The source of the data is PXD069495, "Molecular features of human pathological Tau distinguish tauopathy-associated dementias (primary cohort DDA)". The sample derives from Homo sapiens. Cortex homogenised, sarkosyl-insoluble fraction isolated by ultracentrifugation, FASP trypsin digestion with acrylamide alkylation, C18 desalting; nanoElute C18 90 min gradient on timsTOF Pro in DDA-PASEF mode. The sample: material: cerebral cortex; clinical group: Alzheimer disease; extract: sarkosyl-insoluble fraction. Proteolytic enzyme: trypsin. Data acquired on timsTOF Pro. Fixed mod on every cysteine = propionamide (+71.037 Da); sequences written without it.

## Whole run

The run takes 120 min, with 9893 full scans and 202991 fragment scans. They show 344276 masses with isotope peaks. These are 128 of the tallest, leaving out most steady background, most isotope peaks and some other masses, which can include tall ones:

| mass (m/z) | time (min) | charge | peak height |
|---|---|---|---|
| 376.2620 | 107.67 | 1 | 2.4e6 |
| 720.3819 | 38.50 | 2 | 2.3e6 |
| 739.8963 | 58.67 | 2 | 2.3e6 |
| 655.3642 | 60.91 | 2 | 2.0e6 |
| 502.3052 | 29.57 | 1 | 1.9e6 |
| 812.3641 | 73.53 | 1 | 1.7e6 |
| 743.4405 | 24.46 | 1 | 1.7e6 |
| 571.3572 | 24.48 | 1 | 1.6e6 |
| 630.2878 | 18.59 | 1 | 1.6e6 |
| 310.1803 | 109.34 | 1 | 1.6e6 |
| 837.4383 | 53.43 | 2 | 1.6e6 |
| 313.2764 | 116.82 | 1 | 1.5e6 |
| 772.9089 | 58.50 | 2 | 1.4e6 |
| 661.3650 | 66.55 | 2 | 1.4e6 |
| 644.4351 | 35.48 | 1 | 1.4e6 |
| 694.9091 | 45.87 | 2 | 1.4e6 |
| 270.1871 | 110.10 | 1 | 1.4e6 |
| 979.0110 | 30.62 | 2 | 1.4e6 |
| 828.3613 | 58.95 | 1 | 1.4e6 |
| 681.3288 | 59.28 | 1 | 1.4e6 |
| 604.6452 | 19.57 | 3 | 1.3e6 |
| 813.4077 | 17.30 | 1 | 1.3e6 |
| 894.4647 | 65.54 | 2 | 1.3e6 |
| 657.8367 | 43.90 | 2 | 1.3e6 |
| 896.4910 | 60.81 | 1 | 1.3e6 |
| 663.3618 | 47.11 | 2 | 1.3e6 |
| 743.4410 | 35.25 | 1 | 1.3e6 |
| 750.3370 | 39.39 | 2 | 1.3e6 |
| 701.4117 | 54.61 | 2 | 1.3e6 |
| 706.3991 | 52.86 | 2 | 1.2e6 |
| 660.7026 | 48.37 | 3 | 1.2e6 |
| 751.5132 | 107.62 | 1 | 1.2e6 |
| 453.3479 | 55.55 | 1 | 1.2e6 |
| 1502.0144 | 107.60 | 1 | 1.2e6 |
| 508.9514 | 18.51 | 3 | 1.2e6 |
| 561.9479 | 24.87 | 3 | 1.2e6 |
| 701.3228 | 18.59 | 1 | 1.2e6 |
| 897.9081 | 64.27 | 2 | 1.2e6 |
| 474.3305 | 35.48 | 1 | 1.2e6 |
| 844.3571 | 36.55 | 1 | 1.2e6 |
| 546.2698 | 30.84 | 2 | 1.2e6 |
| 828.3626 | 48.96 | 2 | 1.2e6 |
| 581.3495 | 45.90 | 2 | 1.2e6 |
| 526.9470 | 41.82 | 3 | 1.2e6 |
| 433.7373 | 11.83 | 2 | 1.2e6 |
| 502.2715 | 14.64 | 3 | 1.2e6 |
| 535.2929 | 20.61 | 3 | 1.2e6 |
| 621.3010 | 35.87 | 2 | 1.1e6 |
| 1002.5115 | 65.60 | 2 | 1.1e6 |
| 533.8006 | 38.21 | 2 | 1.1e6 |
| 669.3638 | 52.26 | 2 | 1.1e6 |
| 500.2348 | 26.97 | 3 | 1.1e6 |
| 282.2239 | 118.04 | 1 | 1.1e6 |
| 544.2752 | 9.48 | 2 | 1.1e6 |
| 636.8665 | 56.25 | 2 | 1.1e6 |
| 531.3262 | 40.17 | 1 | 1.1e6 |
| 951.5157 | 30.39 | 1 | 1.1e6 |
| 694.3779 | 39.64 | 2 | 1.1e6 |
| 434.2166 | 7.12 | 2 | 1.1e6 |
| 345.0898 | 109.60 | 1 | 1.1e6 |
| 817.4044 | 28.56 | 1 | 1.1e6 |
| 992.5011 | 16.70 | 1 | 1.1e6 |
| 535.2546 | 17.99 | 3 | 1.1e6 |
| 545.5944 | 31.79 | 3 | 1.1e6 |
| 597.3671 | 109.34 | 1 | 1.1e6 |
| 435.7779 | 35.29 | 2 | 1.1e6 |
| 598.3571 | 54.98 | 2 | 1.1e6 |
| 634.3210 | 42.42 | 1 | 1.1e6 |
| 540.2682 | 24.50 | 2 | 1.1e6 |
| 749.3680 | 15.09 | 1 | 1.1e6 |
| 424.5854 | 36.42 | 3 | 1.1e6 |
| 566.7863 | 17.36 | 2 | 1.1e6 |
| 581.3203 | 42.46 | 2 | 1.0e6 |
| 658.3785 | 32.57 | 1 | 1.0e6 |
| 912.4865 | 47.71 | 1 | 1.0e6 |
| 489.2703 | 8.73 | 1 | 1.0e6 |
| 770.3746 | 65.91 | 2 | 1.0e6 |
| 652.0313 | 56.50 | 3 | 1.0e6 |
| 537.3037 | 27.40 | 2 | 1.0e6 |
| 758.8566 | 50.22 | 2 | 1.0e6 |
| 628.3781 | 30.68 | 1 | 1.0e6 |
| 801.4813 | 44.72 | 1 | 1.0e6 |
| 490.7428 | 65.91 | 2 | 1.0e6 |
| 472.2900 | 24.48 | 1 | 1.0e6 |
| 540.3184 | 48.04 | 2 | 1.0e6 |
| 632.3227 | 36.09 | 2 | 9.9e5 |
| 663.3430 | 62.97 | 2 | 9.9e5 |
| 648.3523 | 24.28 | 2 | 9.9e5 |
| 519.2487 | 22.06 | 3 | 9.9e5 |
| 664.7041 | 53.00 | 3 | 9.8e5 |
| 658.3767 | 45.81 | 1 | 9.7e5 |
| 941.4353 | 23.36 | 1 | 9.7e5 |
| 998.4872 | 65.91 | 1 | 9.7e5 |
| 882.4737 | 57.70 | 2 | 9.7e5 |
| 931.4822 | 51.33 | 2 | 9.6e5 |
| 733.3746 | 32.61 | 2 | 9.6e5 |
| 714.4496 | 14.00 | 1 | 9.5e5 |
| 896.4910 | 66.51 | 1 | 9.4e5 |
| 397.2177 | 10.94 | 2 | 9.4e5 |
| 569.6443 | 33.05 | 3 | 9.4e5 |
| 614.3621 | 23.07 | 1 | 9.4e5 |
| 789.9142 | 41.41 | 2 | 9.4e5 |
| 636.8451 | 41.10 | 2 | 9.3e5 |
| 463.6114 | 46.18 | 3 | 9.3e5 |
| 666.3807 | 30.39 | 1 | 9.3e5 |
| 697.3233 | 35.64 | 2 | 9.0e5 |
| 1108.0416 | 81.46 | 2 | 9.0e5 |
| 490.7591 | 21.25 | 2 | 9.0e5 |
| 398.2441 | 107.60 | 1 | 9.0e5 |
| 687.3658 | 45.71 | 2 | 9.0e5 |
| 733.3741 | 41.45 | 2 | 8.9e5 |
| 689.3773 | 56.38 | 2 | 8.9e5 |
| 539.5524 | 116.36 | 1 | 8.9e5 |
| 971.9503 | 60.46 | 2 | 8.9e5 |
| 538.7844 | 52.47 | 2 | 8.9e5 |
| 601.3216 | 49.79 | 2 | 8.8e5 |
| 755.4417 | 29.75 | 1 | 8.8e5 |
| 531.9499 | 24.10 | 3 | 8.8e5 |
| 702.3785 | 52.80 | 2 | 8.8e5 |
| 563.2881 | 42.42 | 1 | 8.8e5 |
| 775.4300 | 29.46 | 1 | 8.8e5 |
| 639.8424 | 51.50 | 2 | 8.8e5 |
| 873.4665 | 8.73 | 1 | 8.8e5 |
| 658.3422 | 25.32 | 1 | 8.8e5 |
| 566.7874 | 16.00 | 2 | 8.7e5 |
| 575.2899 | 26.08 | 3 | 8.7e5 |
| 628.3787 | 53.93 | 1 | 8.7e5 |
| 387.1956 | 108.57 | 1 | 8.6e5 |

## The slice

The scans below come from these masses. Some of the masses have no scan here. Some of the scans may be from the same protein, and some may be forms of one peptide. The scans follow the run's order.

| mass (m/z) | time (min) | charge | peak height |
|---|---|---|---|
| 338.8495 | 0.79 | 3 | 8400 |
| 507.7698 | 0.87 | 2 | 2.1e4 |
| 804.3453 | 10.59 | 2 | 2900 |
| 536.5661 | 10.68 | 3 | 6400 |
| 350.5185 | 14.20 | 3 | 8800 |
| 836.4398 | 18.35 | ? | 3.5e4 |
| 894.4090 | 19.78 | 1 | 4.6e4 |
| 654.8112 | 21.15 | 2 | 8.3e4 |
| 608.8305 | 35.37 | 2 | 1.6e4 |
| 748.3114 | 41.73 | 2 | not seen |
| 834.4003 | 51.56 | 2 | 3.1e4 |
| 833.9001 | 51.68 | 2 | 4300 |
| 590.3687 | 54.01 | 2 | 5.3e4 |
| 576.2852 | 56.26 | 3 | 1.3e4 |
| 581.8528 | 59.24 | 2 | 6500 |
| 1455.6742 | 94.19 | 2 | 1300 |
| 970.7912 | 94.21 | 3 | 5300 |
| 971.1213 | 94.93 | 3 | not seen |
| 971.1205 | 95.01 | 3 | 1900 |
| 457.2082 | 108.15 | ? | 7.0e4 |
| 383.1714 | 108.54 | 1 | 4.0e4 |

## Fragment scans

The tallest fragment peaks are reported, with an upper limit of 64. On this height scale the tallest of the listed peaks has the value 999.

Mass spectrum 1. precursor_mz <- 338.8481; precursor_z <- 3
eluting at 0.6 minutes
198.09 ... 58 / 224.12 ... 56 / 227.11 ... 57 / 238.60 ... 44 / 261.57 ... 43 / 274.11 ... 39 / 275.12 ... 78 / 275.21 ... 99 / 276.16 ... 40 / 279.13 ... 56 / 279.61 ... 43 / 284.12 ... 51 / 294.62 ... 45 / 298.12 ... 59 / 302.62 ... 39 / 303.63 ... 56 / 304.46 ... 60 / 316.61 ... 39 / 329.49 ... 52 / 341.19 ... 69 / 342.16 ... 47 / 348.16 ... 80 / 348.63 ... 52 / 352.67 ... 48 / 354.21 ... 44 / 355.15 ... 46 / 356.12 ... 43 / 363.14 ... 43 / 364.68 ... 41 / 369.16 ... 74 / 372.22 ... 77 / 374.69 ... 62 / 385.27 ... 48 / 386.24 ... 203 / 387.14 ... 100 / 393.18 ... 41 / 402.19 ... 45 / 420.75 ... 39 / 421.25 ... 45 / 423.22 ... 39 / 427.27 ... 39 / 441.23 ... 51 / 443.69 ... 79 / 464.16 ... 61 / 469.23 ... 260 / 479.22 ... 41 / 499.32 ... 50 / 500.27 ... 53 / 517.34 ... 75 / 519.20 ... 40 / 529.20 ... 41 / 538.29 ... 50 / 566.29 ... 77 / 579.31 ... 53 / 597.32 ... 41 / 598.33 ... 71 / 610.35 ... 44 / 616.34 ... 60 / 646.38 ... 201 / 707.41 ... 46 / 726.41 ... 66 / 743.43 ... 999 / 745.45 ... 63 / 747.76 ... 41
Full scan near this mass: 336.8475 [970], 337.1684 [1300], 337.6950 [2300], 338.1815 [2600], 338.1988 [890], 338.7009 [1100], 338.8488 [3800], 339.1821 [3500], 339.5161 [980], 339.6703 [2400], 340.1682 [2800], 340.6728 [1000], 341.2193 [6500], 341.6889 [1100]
Labelled peaks: 275.21 -> y2 | 369.16 -> b3 | 372.22 -> y6 2+ | 386.24 -> y3-H2O | 420.75 -> y7 2+ | 469.23 -> int PELE | 500.27 -> int ELEK | 517.34 -> y4 | 566.29 -> int PPELE | 646.38 -> y5 | 726.41 -> y6-NH3 | 743.43 -> y6
Assignment: CPPELEKK, probability 99%

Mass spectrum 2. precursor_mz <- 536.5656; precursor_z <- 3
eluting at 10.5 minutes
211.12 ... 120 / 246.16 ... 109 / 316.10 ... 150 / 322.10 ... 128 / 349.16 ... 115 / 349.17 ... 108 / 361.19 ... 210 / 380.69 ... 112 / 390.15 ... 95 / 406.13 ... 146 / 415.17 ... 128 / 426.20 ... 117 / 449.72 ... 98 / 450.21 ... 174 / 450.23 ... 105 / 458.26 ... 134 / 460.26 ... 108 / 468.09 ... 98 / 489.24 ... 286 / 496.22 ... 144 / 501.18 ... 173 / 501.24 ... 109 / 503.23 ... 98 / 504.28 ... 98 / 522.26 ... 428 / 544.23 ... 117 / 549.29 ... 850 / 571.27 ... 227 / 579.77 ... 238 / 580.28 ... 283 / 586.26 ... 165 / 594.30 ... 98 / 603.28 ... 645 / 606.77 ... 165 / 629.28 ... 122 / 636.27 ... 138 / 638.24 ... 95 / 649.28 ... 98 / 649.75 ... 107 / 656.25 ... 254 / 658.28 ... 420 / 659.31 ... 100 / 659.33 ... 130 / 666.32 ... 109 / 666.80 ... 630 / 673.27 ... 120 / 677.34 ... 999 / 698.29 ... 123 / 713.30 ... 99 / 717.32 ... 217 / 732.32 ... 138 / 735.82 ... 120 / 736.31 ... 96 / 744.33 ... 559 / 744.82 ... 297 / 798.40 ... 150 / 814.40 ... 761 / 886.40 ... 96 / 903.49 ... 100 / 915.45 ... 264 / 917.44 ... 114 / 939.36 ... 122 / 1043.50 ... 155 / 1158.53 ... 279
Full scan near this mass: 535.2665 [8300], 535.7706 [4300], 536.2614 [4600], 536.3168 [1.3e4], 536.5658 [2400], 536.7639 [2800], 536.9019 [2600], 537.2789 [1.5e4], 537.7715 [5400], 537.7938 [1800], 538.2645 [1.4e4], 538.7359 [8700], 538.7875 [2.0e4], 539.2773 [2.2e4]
Labelled peaks: 349.17 -> y2 | 449.72 -> y7-NH3 2+ | 450.21 -> y3 | 503.23 -> int QVTC | 522.26 -> y9 2+ | 549.29 -> y4 | 571.27 -> y10-NH3 2+ | 579.77 -> y10 2+ | 580.28 -> y10 2+ iso1 | 658.28 -> y11-NH3 2+ | 659.33 -> y5-H2O | 666.80 -> y11 2+ | 677.34 -> y5 | 717.32 -> y12 2+ | 814.40 -> y6 | 915.45 -> y7 | 1043.50 -> y9 | 1158.53 -> y10
Assignment: CTCN[Deamidated]GATHQVTCR, probability 99%

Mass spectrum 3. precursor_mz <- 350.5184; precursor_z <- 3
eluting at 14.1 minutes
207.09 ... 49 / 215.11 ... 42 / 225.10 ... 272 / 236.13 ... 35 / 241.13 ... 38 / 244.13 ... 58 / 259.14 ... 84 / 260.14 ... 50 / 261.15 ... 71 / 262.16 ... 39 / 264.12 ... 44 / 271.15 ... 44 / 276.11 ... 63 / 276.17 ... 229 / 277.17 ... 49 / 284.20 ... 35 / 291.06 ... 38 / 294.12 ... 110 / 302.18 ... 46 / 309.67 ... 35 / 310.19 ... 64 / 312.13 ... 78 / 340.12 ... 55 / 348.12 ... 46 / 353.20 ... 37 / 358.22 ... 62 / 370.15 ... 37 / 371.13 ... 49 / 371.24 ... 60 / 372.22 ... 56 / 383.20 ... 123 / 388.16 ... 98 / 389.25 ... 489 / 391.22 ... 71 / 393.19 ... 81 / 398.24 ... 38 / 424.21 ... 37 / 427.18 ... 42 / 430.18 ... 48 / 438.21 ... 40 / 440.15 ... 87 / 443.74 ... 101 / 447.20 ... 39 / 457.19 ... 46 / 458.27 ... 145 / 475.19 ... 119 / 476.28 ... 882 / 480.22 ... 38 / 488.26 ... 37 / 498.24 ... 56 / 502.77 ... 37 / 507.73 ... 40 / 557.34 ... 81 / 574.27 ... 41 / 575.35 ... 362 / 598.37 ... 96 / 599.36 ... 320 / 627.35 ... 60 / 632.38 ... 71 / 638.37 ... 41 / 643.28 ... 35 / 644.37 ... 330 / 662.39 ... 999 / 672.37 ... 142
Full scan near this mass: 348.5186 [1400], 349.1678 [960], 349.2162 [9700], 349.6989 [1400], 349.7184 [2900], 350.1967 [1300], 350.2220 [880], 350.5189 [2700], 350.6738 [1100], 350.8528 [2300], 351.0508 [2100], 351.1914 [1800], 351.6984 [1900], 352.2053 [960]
Labelled peaks: 207.09 -> int SH-H2O | 225.10 -> int SH | 259.14 -> y2-NH3 | 276.17 -> y2 | 312.13 -> int SHS | 370.15 -> b3-H2O | 371.24 -> y3-H2O | 372.22 -> y3-NH3 | 388.16 -> b3 | 389.25 -> y3 | 391.22 -> y7-H2O 2+ | 438.21 -> b8 2+ | 443.74 -> y8 2+ | 457.19 -> b4-H2O | 458.27 -> y4-H2O | 475.19 -> b4 | 476.28 -> y4 | 557.34 -> y5-H2O | 574.27 -> b5 | 575.35 -> y5 | 643.28 -> b6-H2O | 644.37 -> y6-H2O | 662.39 -> y6
Assignment: YSHSVSLTR, probability 99%

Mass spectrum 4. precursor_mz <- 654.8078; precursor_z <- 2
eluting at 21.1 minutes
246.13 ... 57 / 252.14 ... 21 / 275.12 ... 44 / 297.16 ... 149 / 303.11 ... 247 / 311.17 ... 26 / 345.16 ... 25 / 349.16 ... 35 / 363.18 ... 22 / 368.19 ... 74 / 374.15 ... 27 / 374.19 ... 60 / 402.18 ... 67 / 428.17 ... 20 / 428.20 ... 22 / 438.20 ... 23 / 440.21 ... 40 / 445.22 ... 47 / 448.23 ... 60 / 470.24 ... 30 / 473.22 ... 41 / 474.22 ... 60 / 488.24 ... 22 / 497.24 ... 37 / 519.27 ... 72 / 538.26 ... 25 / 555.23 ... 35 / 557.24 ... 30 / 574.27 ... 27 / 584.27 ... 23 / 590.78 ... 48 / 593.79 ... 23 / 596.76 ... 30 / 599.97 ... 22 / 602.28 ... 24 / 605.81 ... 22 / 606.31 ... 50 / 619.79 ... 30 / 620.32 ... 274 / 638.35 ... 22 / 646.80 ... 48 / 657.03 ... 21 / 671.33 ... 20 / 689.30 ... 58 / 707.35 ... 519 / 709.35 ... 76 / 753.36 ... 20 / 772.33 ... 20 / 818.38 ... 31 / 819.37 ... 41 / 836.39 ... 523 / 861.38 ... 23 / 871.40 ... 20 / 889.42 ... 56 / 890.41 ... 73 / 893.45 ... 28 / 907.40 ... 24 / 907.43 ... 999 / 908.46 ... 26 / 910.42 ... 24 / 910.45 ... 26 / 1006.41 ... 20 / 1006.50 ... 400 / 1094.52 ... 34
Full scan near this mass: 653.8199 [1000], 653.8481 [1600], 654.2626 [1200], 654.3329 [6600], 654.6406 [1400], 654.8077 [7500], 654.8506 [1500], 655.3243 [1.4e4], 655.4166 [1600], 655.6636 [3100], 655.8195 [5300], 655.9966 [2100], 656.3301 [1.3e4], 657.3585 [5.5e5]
Labelled peaks: 275.12 -> a3 | 303.11 -> b3 | 349.16 -> y2 | 374.19 -> a4 | 402.18 -> b4 | 445.22 -> a5 | 448.23 -> y3 | 473.22 -> b5 | 519.27 -> y4 | 590.78 -> y10 2+ | 620.32 -> y5 | 689.30 -> b7 | 707.35 -> y6 | 772.33 -> b8-H2O | 818.38 -> y7-H2O | 819.37 -> y7-NH3 | 836.39 -> y7 | 861.38 -> b9 | 889.42 -> y8-H2O | 890.41 -> y8-NH3 | 907.43 -> y8 | 1006.50 -> y9
Assignment: AGCVAESTAVCR, probability 99%

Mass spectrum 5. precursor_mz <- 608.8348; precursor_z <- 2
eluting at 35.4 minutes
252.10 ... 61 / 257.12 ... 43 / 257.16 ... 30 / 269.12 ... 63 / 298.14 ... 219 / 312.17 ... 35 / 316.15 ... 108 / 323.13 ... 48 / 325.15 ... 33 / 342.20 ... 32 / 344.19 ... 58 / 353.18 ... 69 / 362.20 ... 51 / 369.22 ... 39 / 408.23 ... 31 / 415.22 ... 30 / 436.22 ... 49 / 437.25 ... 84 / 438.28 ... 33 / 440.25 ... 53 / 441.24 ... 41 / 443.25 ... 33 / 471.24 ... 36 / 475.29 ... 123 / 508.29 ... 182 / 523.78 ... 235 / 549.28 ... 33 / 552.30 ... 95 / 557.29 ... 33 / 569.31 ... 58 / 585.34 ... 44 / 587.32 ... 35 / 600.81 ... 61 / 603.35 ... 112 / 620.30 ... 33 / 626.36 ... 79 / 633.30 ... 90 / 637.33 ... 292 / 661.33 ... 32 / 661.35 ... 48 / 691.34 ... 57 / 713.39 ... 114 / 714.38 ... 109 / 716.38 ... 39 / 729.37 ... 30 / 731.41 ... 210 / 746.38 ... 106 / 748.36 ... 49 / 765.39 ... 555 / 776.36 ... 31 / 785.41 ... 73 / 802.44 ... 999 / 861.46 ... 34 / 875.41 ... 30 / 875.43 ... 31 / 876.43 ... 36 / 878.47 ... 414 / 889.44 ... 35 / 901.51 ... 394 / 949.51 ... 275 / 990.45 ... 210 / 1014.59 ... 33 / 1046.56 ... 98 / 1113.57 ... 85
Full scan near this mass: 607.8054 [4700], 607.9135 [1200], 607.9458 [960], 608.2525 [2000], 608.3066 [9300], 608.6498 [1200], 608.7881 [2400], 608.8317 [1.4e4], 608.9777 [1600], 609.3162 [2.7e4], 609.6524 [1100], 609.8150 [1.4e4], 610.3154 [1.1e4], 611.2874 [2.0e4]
Labelled peaks: 298.14 -> b3-H2O | 316.15 -> b3 | 344.19 -> y3-H2O | 362.20 -> y3 | 415.22 -> b4 | 475.29 -> y4 | 585.34 -> y5-H2O | 603.35 -> y5 | 713.39 -> y6-H2O | 714.38 -> y6-NH3 | 731.41 -> y6 | 785.41 -> y7-NH3 | 802.44 -> y7 | 901.51 -> y8 | 1014.59 -> y9
Assignment: DSLVAQQLQSK, probability 99%

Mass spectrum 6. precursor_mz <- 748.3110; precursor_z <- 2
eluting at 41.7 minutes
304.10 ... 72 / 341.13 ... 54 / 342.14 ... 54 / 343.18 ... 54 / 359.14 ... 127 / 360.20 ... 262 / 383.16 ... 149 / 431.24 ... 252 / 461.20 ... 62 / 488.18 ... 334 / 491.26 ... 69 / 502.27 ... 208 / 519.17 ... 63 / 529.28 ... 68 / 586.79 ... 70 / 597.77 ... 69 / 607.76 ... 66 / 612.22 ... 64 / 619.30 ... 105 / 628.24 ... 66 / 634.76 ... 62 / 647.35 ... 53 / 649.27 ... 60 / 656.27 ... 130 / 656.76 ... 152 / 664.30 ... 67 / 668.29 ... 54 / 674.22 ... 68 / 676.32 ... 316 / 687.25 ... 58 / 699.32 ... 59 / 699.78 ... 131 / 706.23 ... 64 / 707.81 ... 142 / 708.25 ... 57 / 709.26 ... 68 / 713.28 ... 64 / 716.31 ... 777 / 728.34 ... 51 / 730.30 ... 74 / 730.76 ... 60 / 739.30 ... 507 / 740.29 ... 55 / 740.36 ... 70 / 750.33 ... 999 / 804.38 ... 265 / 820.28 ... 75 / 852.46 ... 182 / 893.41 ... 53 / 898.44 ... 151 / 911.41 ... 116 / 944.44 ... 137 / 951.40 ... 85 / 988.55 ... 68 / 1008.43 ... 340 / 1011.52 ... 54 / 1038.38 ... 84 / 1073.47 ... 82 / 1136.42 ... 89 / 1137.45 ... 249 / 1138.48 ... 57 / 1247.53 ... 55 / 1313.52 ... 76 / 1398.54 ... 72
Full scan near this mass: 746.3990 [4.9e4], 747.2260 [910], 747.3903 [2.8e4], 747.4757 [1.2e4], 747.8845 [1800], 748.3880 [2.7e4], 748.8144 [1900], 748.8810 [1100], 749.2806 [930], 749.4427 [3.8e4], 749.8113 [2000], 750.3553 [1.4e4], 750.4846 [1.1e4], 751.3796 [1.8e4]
Labelled peaks: 341.13 -> b3-H2O | 343.18 -> y3-NH3 | 359.14 -> b3 | 360.20 -> y3 | 431.24 -> y4 | 488.18 -> b4 | 502.27 -> y5 | 656.27 -> y11 2+ | 674.22 -> b6-H2O | 676.32 -> y6 | 699.78 -> y12 2+ | 716.31 -> prec-CH4SO 2+ | 739.30 -> prec-H2O 2+ | 804.38 -> y7 | 820.28 -> b7 | 944.44 -> y9-CH4SO | 951.40 -> y8 | 1008.43 -> y9 | 1136.42 -> b10 | 1247.53 -> y11-CH4SO | 1398.54 -> y12
Assignment: PSCEGM[Oxidation]QCAAGQR, probability 99%

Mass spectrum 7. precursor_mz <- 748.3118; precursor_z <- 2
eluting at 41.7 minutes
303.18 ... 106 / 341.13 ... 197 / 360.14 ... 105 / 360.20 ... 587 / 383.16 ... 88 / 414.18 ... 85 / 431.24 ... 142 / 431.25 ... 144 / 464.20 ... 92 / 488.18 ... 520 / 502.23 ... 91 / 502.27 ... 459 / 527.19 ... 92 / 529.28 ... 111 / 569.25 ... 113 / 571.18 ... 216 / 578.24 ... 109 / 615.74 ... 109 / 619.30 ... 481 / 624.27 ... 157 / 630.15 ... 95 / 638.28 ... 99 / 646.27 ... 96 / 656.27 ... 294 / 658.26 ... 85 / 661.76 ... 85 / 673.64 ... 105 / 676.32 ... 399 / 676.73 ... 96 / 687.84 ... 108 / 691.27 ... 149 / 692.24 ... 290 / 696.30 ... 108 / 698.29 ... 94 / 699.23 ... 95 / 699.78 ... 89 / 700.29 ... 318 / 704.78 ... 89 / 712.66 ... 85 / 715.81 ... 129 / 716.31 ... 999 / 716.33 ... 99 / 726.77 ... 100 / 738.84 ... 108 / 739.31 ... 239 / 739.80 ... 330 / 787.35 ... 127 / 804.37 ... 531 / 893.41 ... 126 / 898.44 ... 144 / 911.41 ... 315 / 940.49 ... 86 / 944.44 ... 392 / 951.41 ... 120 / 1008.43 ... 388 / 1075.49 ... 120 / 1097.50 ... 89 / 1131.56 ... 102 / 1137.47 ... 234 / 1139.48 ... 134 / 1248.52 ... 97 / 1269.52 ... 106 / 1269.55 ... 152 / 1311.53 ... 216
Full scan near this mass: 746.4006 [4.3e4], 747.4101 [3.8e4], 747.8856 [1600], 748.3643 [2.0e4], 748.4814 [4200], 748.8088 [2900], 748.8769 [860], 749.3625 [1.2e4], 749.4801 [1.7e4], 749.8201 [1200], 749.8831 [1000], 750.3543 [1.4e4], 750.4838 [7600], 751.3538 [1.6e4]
Same precursor as scan 6 and at about the same time. The peaks in common include that scan's y4, y5, y6, y7, y8, y9, y11 2+ and y12 2+.
Labelled peaks: 303.18 -> y2 | 341.13 -> b3-H2O | 360.20 -> y3 | 431.24 -> y4 | 488.18 -> b4 | 502.27 -> y5 | 527.19 -> b5-H2O | 569.25 -> y10 2+ | 624.27 -> y11-CH4SO 2+ | 656.27 -> y11 2+ | 676.32 -> y6 | 691.27 -> y12-NH3 2+ | 692.24 -> b6 | 699.78 -> y12 2+ | 716.31 -> prec-CH4SO 2+ | 739.31 -> prec-H2O 2+ | 739.80 -> prec-NH3 2+ | 787.35 -> y7-NH3 | 804.37 -> y7 | 944.44 -> y9-CH4SO | 951.41 -> y8 | 1008.43 -> y9 | 1137.47 -> y10 | 1311.53 -> y11
Assignment: PSCEGM[Oxidation]QCAAGQR, probability 99%

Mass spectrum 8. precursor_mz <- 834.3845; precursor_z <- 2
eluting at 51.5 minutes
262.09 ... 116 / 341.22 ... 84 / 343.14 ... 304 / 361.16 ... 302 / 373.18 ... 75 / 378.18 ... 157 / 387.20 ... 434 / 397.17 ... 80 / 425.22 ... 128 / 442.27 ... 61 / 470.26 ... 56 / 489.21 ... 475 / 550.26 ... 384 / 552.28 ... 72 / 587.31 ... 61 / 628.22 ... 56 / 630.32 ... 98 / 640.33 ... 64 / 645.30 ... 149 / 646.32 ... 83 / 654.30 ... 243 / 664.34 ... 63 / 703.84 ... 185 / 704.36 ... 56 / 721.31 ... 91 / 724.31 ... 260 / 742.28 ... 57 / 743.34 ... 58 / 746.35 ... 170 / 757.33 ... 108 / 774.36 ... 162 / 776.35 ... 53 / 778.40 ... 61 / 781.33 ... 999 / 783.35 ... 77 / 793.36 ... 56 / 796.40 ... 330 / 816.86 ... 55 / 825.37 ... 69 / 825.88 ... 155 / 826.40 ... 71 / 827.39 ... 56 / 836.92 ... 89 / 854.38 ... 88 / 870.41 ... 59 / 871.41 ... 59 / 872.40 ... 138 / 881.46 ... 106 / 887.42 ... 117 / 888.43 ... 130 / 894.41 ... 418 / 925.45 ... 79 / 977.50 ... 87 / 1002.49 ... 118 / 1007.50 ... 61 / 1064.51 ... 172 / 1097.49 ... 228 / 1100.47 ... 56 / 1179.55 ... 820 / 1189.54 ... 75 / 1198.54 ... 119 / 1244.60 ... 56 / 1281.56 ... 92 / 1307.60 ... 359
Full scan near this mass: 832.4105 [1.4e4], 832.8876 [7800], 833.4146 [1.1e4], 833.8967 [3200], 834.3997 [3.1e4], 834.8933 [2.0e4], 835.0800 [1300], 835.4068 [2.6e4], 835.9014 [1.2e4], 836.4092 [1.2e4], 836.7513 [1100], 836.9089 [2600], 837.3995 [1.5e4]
Labelled peaks: 262.09 -> b2 | 341.22 -> int GLLG | 343.14 -> b3-H2O | 361.16 -> b3 | 387.20 -> y3 | 489.21 -> b4 | 550.26 -> y4 | 645.30 -> y11-H2O 2+ | 654.30 -> y11 2+ | 703.84 -> y12 2+ | 724.31 -> y5 | 746.35 -> a7 | 757.33 -> b7-NH3 | 774.36 -> b7 | 781.33 -> y6 | 825.37 -> prec-H2O 2+ | 825.88 -> prec-NH3 2+ | 870.41 -> b8-NH3 | 871.41 -> b8-NH3 iso1 | 887.42 -> b8 | 888.43 -> b8 iso1 | 894.41 -> y7 | 1007.50 -> y8 | 1064.51 -> y9 | 1100.47 -> b10-H2O | 1179.55 -> y10 | 1281.56 -> b11 | 1307.60 -> y11
Assignment: CSVQN[Deamidated]GLLGCYPDR, probability 99%

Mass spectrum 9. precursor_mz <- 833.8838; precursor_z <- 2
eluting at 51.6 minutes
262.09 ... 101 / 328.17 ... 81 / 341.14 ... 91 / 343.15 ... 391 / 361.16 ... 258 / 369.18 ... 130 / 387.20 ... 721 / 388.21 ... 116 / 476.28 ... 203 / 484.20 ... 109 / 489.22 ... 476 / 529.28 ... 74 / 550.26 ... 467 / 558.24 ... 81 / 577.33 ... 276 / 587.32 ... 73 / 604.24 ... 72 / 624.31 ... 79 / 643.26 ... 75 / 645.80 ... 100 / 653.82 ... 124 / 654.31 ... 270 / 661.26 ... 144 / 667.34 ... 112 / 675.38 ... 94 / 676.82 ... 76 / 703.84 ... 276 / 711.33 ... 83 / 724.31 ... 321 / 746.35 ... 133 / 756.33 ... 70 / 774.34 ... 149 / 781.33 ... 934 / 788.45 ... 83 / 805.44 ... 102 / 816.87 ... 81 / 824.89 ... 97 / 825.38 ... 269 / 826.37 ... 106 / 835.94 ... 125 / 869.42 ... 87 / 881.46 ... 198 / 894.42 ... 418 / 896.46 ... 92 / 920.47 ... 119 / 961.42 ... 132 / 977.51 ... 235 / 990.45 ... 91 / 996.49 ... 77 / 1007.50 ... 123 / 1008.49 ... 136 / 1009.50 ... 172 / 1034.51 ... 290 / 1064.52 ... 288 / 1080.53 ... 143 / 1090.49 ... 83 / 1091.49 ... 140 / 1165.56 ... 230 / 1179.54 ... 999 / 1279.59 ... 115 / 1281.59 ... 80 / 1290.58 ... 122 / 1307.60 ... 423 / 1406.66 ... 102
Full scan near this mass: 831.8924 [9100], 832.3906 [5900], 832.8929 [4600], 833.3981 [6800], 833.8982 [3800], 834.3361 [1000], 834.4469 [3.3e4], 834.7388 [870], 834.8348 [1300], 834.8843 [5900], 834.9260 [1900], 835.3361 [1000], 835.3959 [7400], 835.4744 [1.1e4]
Relative to scan 8, the neutral mass is about 1.00 Da lighter. The peaks in common include that scan's b4, y3, y4, y5, y6, y7, y8 and y9. Shifted by that mass, divided by the ion's charge: scan 8's y11 2+ to 653.82.
Labelled peaks: 262.09 -> b2 | 343.15 -> b3-H2O | 361.16 -> b3 | 387.20 -> y3 | 489.22 -> b4 | 550.26 -> y4 | 643.26 -> b6-NH3 | 653.82 -> y11 2+ | 724.31 -> y5 | 756.33 -> b7-NH3 | 781.33 -> y6 | 824.89 -> prec-H2O 2+ | 825.38 -> prec-NH3 2+ | 869.42 -> b8-NH3 | 894.42 -> y7 | 1007.50 -> y8 | 1008.49 -> y8 iso1 | 1009.50 -> y8 iso2 | 1064.52 -> y9
Assignment: CSVQNGLLGCYPDR, probability 99%
Probably mixed in: IDSANMNDDITTSLR (2+, m/z 833.40): 476.28 -> y4 | 577.33 -> y5 | 805.44 -> y7 | 920.47 -> y8 | 1034.51 -> y9 | 1165.56 -> y10 | 1279.59 -> y11

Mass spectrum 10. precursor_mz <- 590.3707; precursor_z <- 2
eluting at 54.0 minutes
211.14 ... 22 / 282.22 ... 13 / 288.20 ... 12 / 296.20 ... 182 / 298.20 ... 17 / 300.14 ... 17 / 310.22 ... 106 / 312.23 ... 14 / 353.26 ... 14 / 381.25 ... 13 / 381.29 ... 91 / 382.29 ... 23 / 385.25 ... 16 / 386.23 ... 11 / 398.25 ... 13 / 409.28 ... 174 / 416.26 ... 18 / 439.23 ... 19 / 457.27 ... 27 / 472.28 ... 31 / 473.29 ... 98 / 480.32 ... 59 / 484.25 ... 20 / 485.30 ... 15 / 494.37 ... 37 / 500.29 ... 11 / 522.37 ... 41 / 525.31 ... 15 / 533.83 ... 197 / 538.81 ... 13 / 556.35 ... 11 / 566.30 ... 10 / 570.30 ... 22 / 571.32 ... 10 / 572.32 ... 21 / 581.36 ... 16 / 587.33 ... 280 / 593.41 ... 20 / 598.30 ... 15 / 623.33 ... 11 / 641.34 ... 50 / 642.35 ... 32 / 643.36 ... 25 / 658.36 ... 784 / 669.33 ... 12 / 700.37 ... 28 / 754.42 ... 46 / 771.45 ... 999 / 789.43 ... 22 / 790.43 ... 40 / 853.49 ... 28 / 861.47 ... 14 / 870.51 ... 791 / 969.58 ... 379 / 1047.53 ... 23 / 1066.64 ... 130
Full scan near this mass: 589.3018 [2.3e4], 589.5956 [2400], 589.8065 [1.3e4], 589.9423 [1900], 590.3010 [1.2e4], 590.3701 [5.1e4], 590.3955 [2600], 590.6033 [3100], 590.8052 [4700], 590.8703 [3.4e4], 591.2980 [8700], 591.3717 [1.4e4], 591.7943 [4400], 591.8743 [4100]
Labelled peaks: 211.14 -> b2 | 282.22 -> a3 | 288.20 -> y2 | 296.20 -> int PVV | 310.22 -> b3 | 312.23 -> int VVL | 381.29 -> a4 | 386.23 -> y7 2+ | 398.25 -> y3-H2O | 409.28 -> b4 | 416.26 -> y3 | 473.29 -> y4 | 480.32 -> int PVVLA | 485.30 -> y9 2+ | 494.37 -> a5 | 522.37 -> b5 | 525.31 -> y10-NH3 2+ | 533.83 -> y10 2+ | 570.30 -> y5-NH3 | 581.36 -> prec-H2O 2+ | 587.33 -> y5 | 593.41 -> b6 | 641.34 -> y6-NH3 | 658.36 -> y6 | 754.42 -> y7-NH3 | 771.45 -> y7 | 853.49 -> y8-NH3 | 870.51 -> y8 | 969.58 -> y9 | 1066.64 -> y10
Assignment: LPVVLANGQIR, probability 99%

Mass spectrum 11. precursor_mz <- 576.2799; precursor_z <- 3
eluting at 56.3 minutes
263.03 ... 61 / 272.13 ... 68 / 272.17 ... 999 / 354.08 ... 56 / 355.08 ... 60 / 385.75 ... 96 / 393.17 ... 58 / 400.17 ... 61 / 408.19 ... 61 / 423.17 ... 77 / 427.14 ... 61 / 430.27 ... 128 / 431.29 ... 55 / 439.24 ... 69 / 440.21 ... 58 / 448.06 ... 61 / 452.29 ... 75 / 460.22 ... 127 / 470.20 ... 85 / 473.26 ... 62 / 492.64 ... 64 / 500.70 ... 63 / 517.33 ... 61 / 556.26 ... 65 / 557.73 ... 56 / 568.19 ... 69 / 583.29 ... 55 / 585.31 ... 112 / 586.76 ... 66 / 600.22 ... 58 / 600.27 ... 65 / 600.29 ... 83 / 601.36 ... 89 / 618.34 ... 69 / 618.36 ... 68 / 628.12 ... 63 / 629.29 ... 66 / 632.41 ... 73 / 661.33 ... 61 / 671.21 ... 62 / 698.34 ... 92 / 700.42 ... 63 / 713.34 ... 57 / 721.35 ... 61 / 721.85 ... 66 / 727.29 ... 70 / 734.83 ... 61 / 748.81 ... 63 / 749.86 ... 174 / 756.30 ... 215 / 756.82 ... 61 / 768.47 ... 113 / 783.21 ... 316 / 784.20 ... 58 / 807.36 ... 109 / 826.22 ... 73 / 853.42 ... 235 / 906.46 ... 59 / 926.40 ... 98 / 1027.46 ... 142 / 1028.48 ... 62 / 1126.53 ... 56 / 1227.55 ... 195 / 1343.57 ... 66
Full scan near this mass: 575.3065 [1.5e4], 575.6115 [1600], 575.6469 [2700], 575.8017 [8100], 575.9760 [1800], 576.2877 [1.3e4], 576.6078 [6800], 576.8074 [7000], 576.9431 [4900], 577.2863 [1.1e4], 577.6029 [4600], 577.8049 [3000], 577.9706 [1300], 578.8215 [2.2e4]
Labelled peaks: 272.17 -> y2 | 583.29 -> b6-H2O | 698.34 -> y6-H2O | 721.35 -> y12 2+ | 721.85 -> y12 2+ iso1 | 749.86 -> y13 2+ | 807.36 -> y14 2+ | 853.42 -> y7 | 1027.46 -> y8 | 1126.53 -> y9 | 1227.55 -> b11
Assignment: LDGPFAVCHDTLDPR, probability 99%

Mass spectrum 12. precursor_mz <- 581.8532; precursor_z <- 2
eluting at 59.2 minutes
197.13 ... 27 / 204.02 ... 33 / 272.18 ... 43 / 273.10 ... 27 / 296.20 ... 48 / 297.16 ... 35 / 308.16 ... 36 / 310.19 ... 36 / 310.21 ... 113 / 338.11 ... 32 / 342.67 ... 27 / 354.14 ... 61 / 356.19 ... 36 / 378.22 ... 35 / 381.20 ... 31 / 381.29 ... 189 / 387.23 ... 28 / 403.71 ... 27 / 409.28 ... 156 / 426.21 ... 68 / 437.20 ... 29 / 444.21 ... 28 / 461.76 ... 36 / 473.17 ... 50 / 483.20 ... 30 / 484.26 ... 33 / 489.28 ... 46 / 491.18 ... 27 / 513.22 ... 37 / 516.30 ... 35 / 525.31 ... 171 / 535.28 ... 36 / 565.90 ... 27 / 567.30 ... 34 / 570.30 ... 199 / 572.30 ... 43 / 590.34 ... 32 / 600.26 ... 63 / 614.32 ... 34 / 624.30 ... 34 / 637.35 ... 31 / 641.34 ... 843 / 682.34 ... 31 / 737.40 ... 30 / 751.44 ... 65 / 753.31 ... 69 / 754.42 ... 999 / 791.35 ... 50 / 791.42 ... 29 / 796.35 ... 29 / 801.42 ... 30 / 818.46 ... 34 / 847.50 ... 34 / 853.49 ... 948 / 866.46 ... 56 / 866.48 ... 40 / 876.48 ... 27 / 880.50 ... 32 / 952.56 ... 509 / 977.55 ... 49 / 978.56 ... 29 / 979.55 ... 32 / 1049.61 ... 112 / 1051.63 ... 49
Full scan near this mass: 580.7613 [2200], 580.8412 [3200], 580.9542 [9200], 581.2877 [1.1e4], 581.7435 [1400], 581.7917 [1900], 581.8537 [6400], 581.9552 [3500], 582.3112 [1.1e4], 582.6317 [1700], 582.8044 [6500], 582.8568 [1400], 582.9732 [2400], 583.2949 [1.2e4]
Labelled peaks: 296.20 -> int PVV | 310.21 -> b3 | 354.14 -> int AN[Ammonia-loss]GQ | 409.28 -> b4 | 525.31 -> y10 2+ | 570.30 -> y5 | 624.30 -> y6-NH3 | 641.34 -> y6 | 737.40 -> y7-NH3 | 754.42 -> y7 | 853.49 -> y8 | 952.56 -> y9 | 1049.61 -> y10
Assignment: LPVVLAN[Ammonia-loss]GQIR, probability 40%; alternatively LPVVLANGQ[Ammonia-loss]IR, probability 35%
The site of the modification is ambiguous.

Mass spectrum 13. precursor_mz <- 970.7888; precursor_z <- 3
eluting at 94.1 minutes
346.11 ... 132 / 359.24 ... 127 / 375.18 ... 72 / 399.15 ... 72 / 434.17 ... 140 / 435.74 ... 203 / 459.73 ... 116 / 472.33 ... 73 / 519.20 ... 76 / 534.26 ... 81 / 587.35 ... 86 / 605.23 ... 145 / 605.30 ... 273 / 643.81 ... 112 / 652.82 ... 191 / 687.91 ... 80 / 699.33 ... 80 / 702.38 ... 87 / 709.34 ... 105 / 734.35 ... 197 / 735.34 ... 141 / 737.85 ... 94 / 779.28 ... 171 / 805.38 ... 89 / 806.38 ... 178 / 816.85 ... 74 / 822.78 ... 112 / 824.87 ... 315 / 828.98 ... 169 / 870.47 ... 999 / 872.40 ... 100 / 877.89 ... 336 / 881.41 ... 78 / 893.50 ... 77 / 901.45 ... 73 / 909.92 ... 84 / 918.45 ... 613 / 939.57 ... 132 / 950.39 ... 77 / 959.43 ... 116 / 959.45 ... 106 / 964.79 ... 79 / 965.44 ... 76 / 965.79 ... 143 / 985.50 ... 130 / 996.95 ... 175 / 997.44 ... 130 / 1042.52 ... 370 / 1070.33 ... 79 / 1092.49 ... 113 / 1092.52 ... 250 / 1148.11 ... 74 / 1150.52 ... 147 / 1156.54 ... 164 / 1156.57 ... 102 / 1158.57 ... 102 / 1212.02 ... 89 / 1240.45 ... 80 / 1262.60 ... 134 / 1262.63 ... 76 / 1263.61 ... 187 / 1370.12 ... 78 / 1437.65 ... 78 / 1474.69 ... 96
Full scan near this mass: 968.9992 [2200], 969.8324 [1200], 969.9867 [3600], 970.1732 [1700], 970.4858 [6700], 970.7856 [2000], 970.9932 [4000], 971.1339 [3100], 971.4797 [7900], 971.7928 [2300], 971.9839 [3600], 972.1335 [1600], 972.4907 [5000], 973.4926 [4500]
Labelled peaks: 359.24 -> y3 | 399.15 -> int DPAD | 434.17 -> int FNGD | 435.74 -> y8 2+ | 472.33 -> y4 | 519.20 -> int CGLC | 534.26 -> b5 | 587.35 -> y5 | 605.30 -> b6 | 643.81 -> y12-NH3 2+ | 702.38 -> y6 | 709.34 -> y13 2+ | 734.35 -> b7 | 737.85 -> y14 2+ | 805.38 -> b8 | 824.87 -> y15 2+ | 870.47 -> y8 | 872.40 -> y16-H2O 2+ | 881.41 -> y16 2+ | 909.92 -> y17 2+ | 918.45 -> b9 | 964.79 -> prec-H2O 3+ | 985.50 -> y9 | 996.95 -> y18 2+ | 1042.52 -> y10 | 1092.49 -> b10 | 1156.57 -> y11 | 1262.60 -> b12 | 1263.61 -> b12 iso1 | 1474.69 -> y14
Assignment: VPSSYAEALCGLCGNFNGDPADDLALR, probability 99%

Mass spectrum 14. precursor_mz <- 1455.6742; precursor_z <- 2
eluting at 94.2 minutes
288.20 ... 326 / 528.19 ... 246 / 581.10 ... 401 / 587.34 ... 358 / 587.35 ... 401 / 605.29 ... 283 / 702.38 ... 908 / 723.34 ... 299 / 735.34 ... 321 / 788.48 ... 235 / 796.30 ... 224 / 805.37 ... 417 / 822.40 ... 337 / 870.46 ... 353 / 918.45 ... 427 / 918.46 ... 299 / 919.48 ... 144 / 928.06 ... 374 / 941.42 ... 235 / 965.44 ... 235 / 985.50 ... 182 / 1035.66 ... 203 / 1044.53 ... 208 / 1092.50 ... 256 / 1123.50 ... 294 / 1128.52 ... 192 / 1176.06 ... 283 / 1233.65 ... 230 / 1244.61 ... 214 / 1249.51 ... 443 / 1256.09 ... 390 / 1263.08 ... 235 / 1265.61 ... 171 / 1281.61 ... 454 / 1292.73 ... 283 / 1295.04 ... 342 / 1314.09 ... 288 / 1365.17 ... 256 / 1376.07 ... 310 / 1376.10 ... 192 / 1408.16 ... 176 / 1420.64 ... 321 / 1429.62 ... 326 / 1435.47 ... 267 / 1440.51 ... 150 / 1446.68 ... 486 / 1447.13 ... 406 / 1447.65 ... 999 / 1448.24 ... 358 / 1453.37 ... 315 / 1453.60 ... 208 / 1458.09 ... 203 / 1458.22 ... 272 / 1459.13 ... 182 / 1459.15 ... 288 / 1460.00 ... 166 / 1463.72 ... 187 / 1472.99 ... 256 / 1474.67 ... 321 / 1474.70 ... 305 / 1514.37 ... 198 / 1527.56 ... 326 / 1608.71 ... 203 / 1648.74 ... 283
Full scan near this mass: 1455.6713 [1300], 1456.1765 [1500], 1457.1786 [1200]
The same neutral mass as scan 13, at another charge and at about the same time. The peaks in common include scan 13's b8, b9, b10, y5, y6, y8, y9 and y14.
Labelled peaks: 288.20 -> y2 | 587.35 -> y5 | 605.29 -> b6 | 702.38 -> y6 | 805.37 -> b8 | 870.46 -> y8 | 918.46 -> b9 | 985.50 -> y9 | 1092.50 -> b10 | 1244.61 -> b12-H2O | 1314.09 -> y24 2+ | 1446.68 -> prec-H2O 2+ | 1447.13 -> prec-NH3 2+ | 1474.70 -> y14 | 1648.74 -> y15
Assignment: VPSSYAEALCGLCGNFNGDPADDLALR, probability 90%

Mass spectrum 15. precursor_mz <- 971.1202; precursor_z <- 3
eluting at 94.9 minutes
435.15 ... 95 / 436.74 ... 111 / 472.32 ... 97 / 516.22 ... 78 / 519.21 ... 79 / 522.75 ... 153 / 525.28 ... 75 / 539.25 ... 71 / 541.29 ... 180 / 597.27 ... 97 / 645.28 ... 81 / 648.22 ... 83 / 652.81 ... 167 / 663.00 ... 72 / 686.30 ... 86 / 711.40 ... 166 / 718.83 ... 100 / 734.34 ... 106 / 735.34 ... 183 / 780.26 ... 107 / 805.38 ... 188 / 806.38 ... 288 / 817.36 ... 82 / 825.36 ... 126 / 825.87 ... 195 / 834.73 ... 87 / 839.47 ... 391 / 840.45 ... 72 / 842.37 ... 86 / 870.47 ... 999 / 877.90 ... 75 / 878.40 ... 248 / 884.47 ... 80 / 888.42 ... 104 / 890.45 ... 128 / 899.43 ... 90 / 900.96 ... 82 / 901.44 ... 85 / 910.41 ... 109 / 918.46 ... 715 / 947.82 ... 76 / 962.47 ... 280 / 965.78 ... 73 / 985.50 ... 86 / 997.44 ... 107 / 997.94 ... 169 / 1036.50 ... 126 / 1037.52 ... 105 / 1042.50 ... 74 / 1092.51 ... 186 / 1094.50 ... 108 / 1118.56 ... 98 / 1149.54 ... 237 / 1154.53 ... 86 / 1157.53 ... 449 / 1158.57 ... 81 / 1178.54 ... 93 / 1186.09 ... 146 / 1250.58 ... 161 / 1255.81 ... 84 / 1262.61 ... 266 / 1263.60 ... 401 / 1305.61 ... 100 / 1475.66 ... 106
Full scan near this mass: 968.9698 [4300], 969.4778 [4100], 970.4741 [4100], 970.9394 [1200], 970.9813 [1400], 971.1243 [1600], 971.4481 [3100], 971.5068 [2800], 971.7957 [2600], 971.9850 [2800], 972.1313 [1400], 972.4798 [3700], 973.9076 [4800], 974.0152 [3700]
Against scan 13, the neutral mass is about 0.99 Da heavier. The peaks in common include scan 13's b8, b9, b10, b12, y4, y8, y9 and y10. Moved by the same mass, divided by the ion's charge: that scan's y14 to 1475.66, y15 2+ to 825.36, y17 2+ to 910.41, y18 2+ to 997.44.
Labelled peaks: 435.15 -> int FN[Deamidated]GD | 472.32 -> y4 | 652.81 -> y12 2+ | 734.34 -> b7 | 805.38 -> b8 | 825.36 -> y15 2+ | 870.47 -> y8 | 910.41 -> y17 2+ | 918.46 -> b9 | 985.50 -> y9 | 997.44 -> y18 2+ | 997.94 -> y18 2+ iso1 | 1042.50 -> y10 | 1092.51 -> b10 | 1149.54 -> b11 | 1157.53 -> y11 | 1262.61 -> b12 | 1305.61 -> y24-H2O 2+ | 1475.66 -> y14
Assignment: VPSSYAEALCGLCGNFN[Deamidated]GDPADDLALR, probability 98%

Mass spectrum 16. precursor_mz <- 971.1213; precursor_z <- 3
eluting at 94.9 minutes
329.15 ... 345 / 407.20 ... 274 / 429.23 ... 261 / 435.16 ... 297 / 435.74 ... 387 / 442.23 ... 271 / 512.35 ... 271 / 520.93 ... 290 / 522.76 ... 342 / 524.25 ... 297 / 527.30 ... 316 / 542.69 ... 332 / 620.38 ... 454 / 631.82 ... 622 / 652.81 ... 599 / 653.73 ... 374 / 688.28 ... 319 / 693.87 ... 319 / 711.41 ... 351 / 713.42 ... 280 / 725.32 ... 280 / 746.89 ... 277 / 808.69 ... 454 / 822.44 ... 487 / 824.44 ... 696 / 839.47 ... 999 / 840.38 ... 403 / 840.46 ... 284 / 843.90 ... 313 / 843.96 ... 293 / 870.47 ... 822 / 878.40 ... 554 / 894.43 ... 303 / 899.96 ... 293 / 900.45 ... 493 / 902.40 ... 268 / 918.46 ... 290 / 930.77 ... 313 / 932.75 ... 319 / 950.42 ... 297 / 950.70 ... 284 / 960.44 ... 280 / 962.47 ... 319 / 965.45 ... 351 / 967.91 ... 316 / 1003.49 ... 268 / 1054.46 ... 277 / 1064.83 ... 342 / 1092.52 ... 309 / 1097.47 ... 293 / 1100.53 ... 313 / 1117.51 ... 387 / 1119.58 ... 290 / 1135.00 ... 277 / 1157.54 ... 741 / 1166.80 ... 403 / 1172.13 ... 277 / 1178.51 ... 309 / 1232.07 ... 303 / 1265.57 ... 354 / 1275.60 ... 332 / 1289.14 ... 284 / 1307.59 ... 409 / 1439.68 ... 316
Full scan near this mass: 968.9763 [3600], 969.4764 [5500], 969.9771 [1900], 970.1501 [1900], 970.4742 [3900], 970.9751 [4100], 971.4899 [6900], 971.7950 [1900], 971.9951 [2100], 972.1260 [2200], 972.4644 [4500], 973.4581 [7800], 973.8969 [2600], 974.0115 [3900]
The same precursor as scan 15 and at about the same time. Recurring here: scan 15's b9, y8, y11 and y12 2+.
Labelled peaks: 435.74 -> y8 2+ | 652.81 -> y12 2+ | 870.47 -> y8 | 900.45 -> b9-H2O | 918.46 -> b9 | 965.45 -> prec-NH3 3+ | 1157.54 -> y11
Assignment: VPSSYAEALCGLCGNFN[Deamidated]GDPADDLALR, probability 55%

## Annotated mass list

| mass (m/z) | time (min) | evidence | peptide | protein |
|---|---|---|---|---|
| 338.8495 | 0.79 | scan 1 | CPPELEKK | FCGBP |
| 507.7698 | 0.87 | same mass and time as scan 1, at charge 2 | CPPELEKK | FCGBP |
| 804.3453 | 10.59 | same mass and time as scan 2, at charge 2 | CTCN[Deamidated]GATHQVTCR | FCGBP |
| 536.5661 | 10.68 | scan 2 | CTCN[Deamidated]GATHQVTCR | FCGBP |
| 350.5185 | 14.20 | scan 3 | YSHSVSLTR | FCGBP |
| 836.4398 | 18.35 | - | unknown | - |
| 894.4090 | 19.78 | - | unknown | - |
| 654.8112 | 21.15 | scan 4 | AGCVAESTAVCR | FCGBP |
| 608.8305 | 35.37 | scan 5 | DSLVAQQLQSK | FCGBP |
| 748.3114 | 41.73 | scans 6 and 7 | PSCEGM[Oxidation]QCAAGQR | FCGBP |
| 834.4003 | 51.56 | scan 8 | CSVQN[Deamidated]GLLGCYPDR | FCGBP |
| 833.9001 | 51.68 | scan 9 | CSVQNGLLGCYPDR | FCGBP |
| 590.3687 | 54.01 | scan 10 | LPVVLANGQIR | FCGBP |
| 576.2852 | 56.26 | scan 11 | LDGPFAVCHDTLDPR | FCGBP |
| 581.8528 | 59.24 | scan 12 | LPVVLAN[Ammonia-loss]GQIR (only a guess) | FCGBP, if the peptide is right |
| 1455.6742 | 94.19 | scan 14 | VPSSYAEALCGLCGNFNGDPADDLALR | FCGBP |
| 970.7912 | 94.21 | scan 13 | VPSSYAEALCGLCGNFNGDPADDLALR | FCGBP |
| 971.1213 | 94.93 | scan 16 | VPSSYAEALCGLCGNFN[Deamidated]GDPADDLALR (uncertain) | FCGBP, if the peptide is right |
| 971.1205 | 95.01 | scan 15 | VPSSYAEALCGLCGNFN[Deamidated]GDPADDLALR | FCGBP |
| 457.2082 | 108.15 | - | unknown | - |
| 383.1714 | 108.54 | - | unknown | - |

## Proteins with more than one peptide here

- Scans 1, 2, 3, 4, 5, 6, 7, 8, 9, 10, 11, 13, 14 and 15: 10 peptides of IgGFc-binding protein (FCGBP, Q9Y6R7). These scans cover residues 442-454, 462-473, 536-544, 680-694, 824-836, 847-860, 991-1017, 1052-1062, 1338-1348 and 1447-1454 of its 5405 residues. Scans 12 and 16 may belong here too.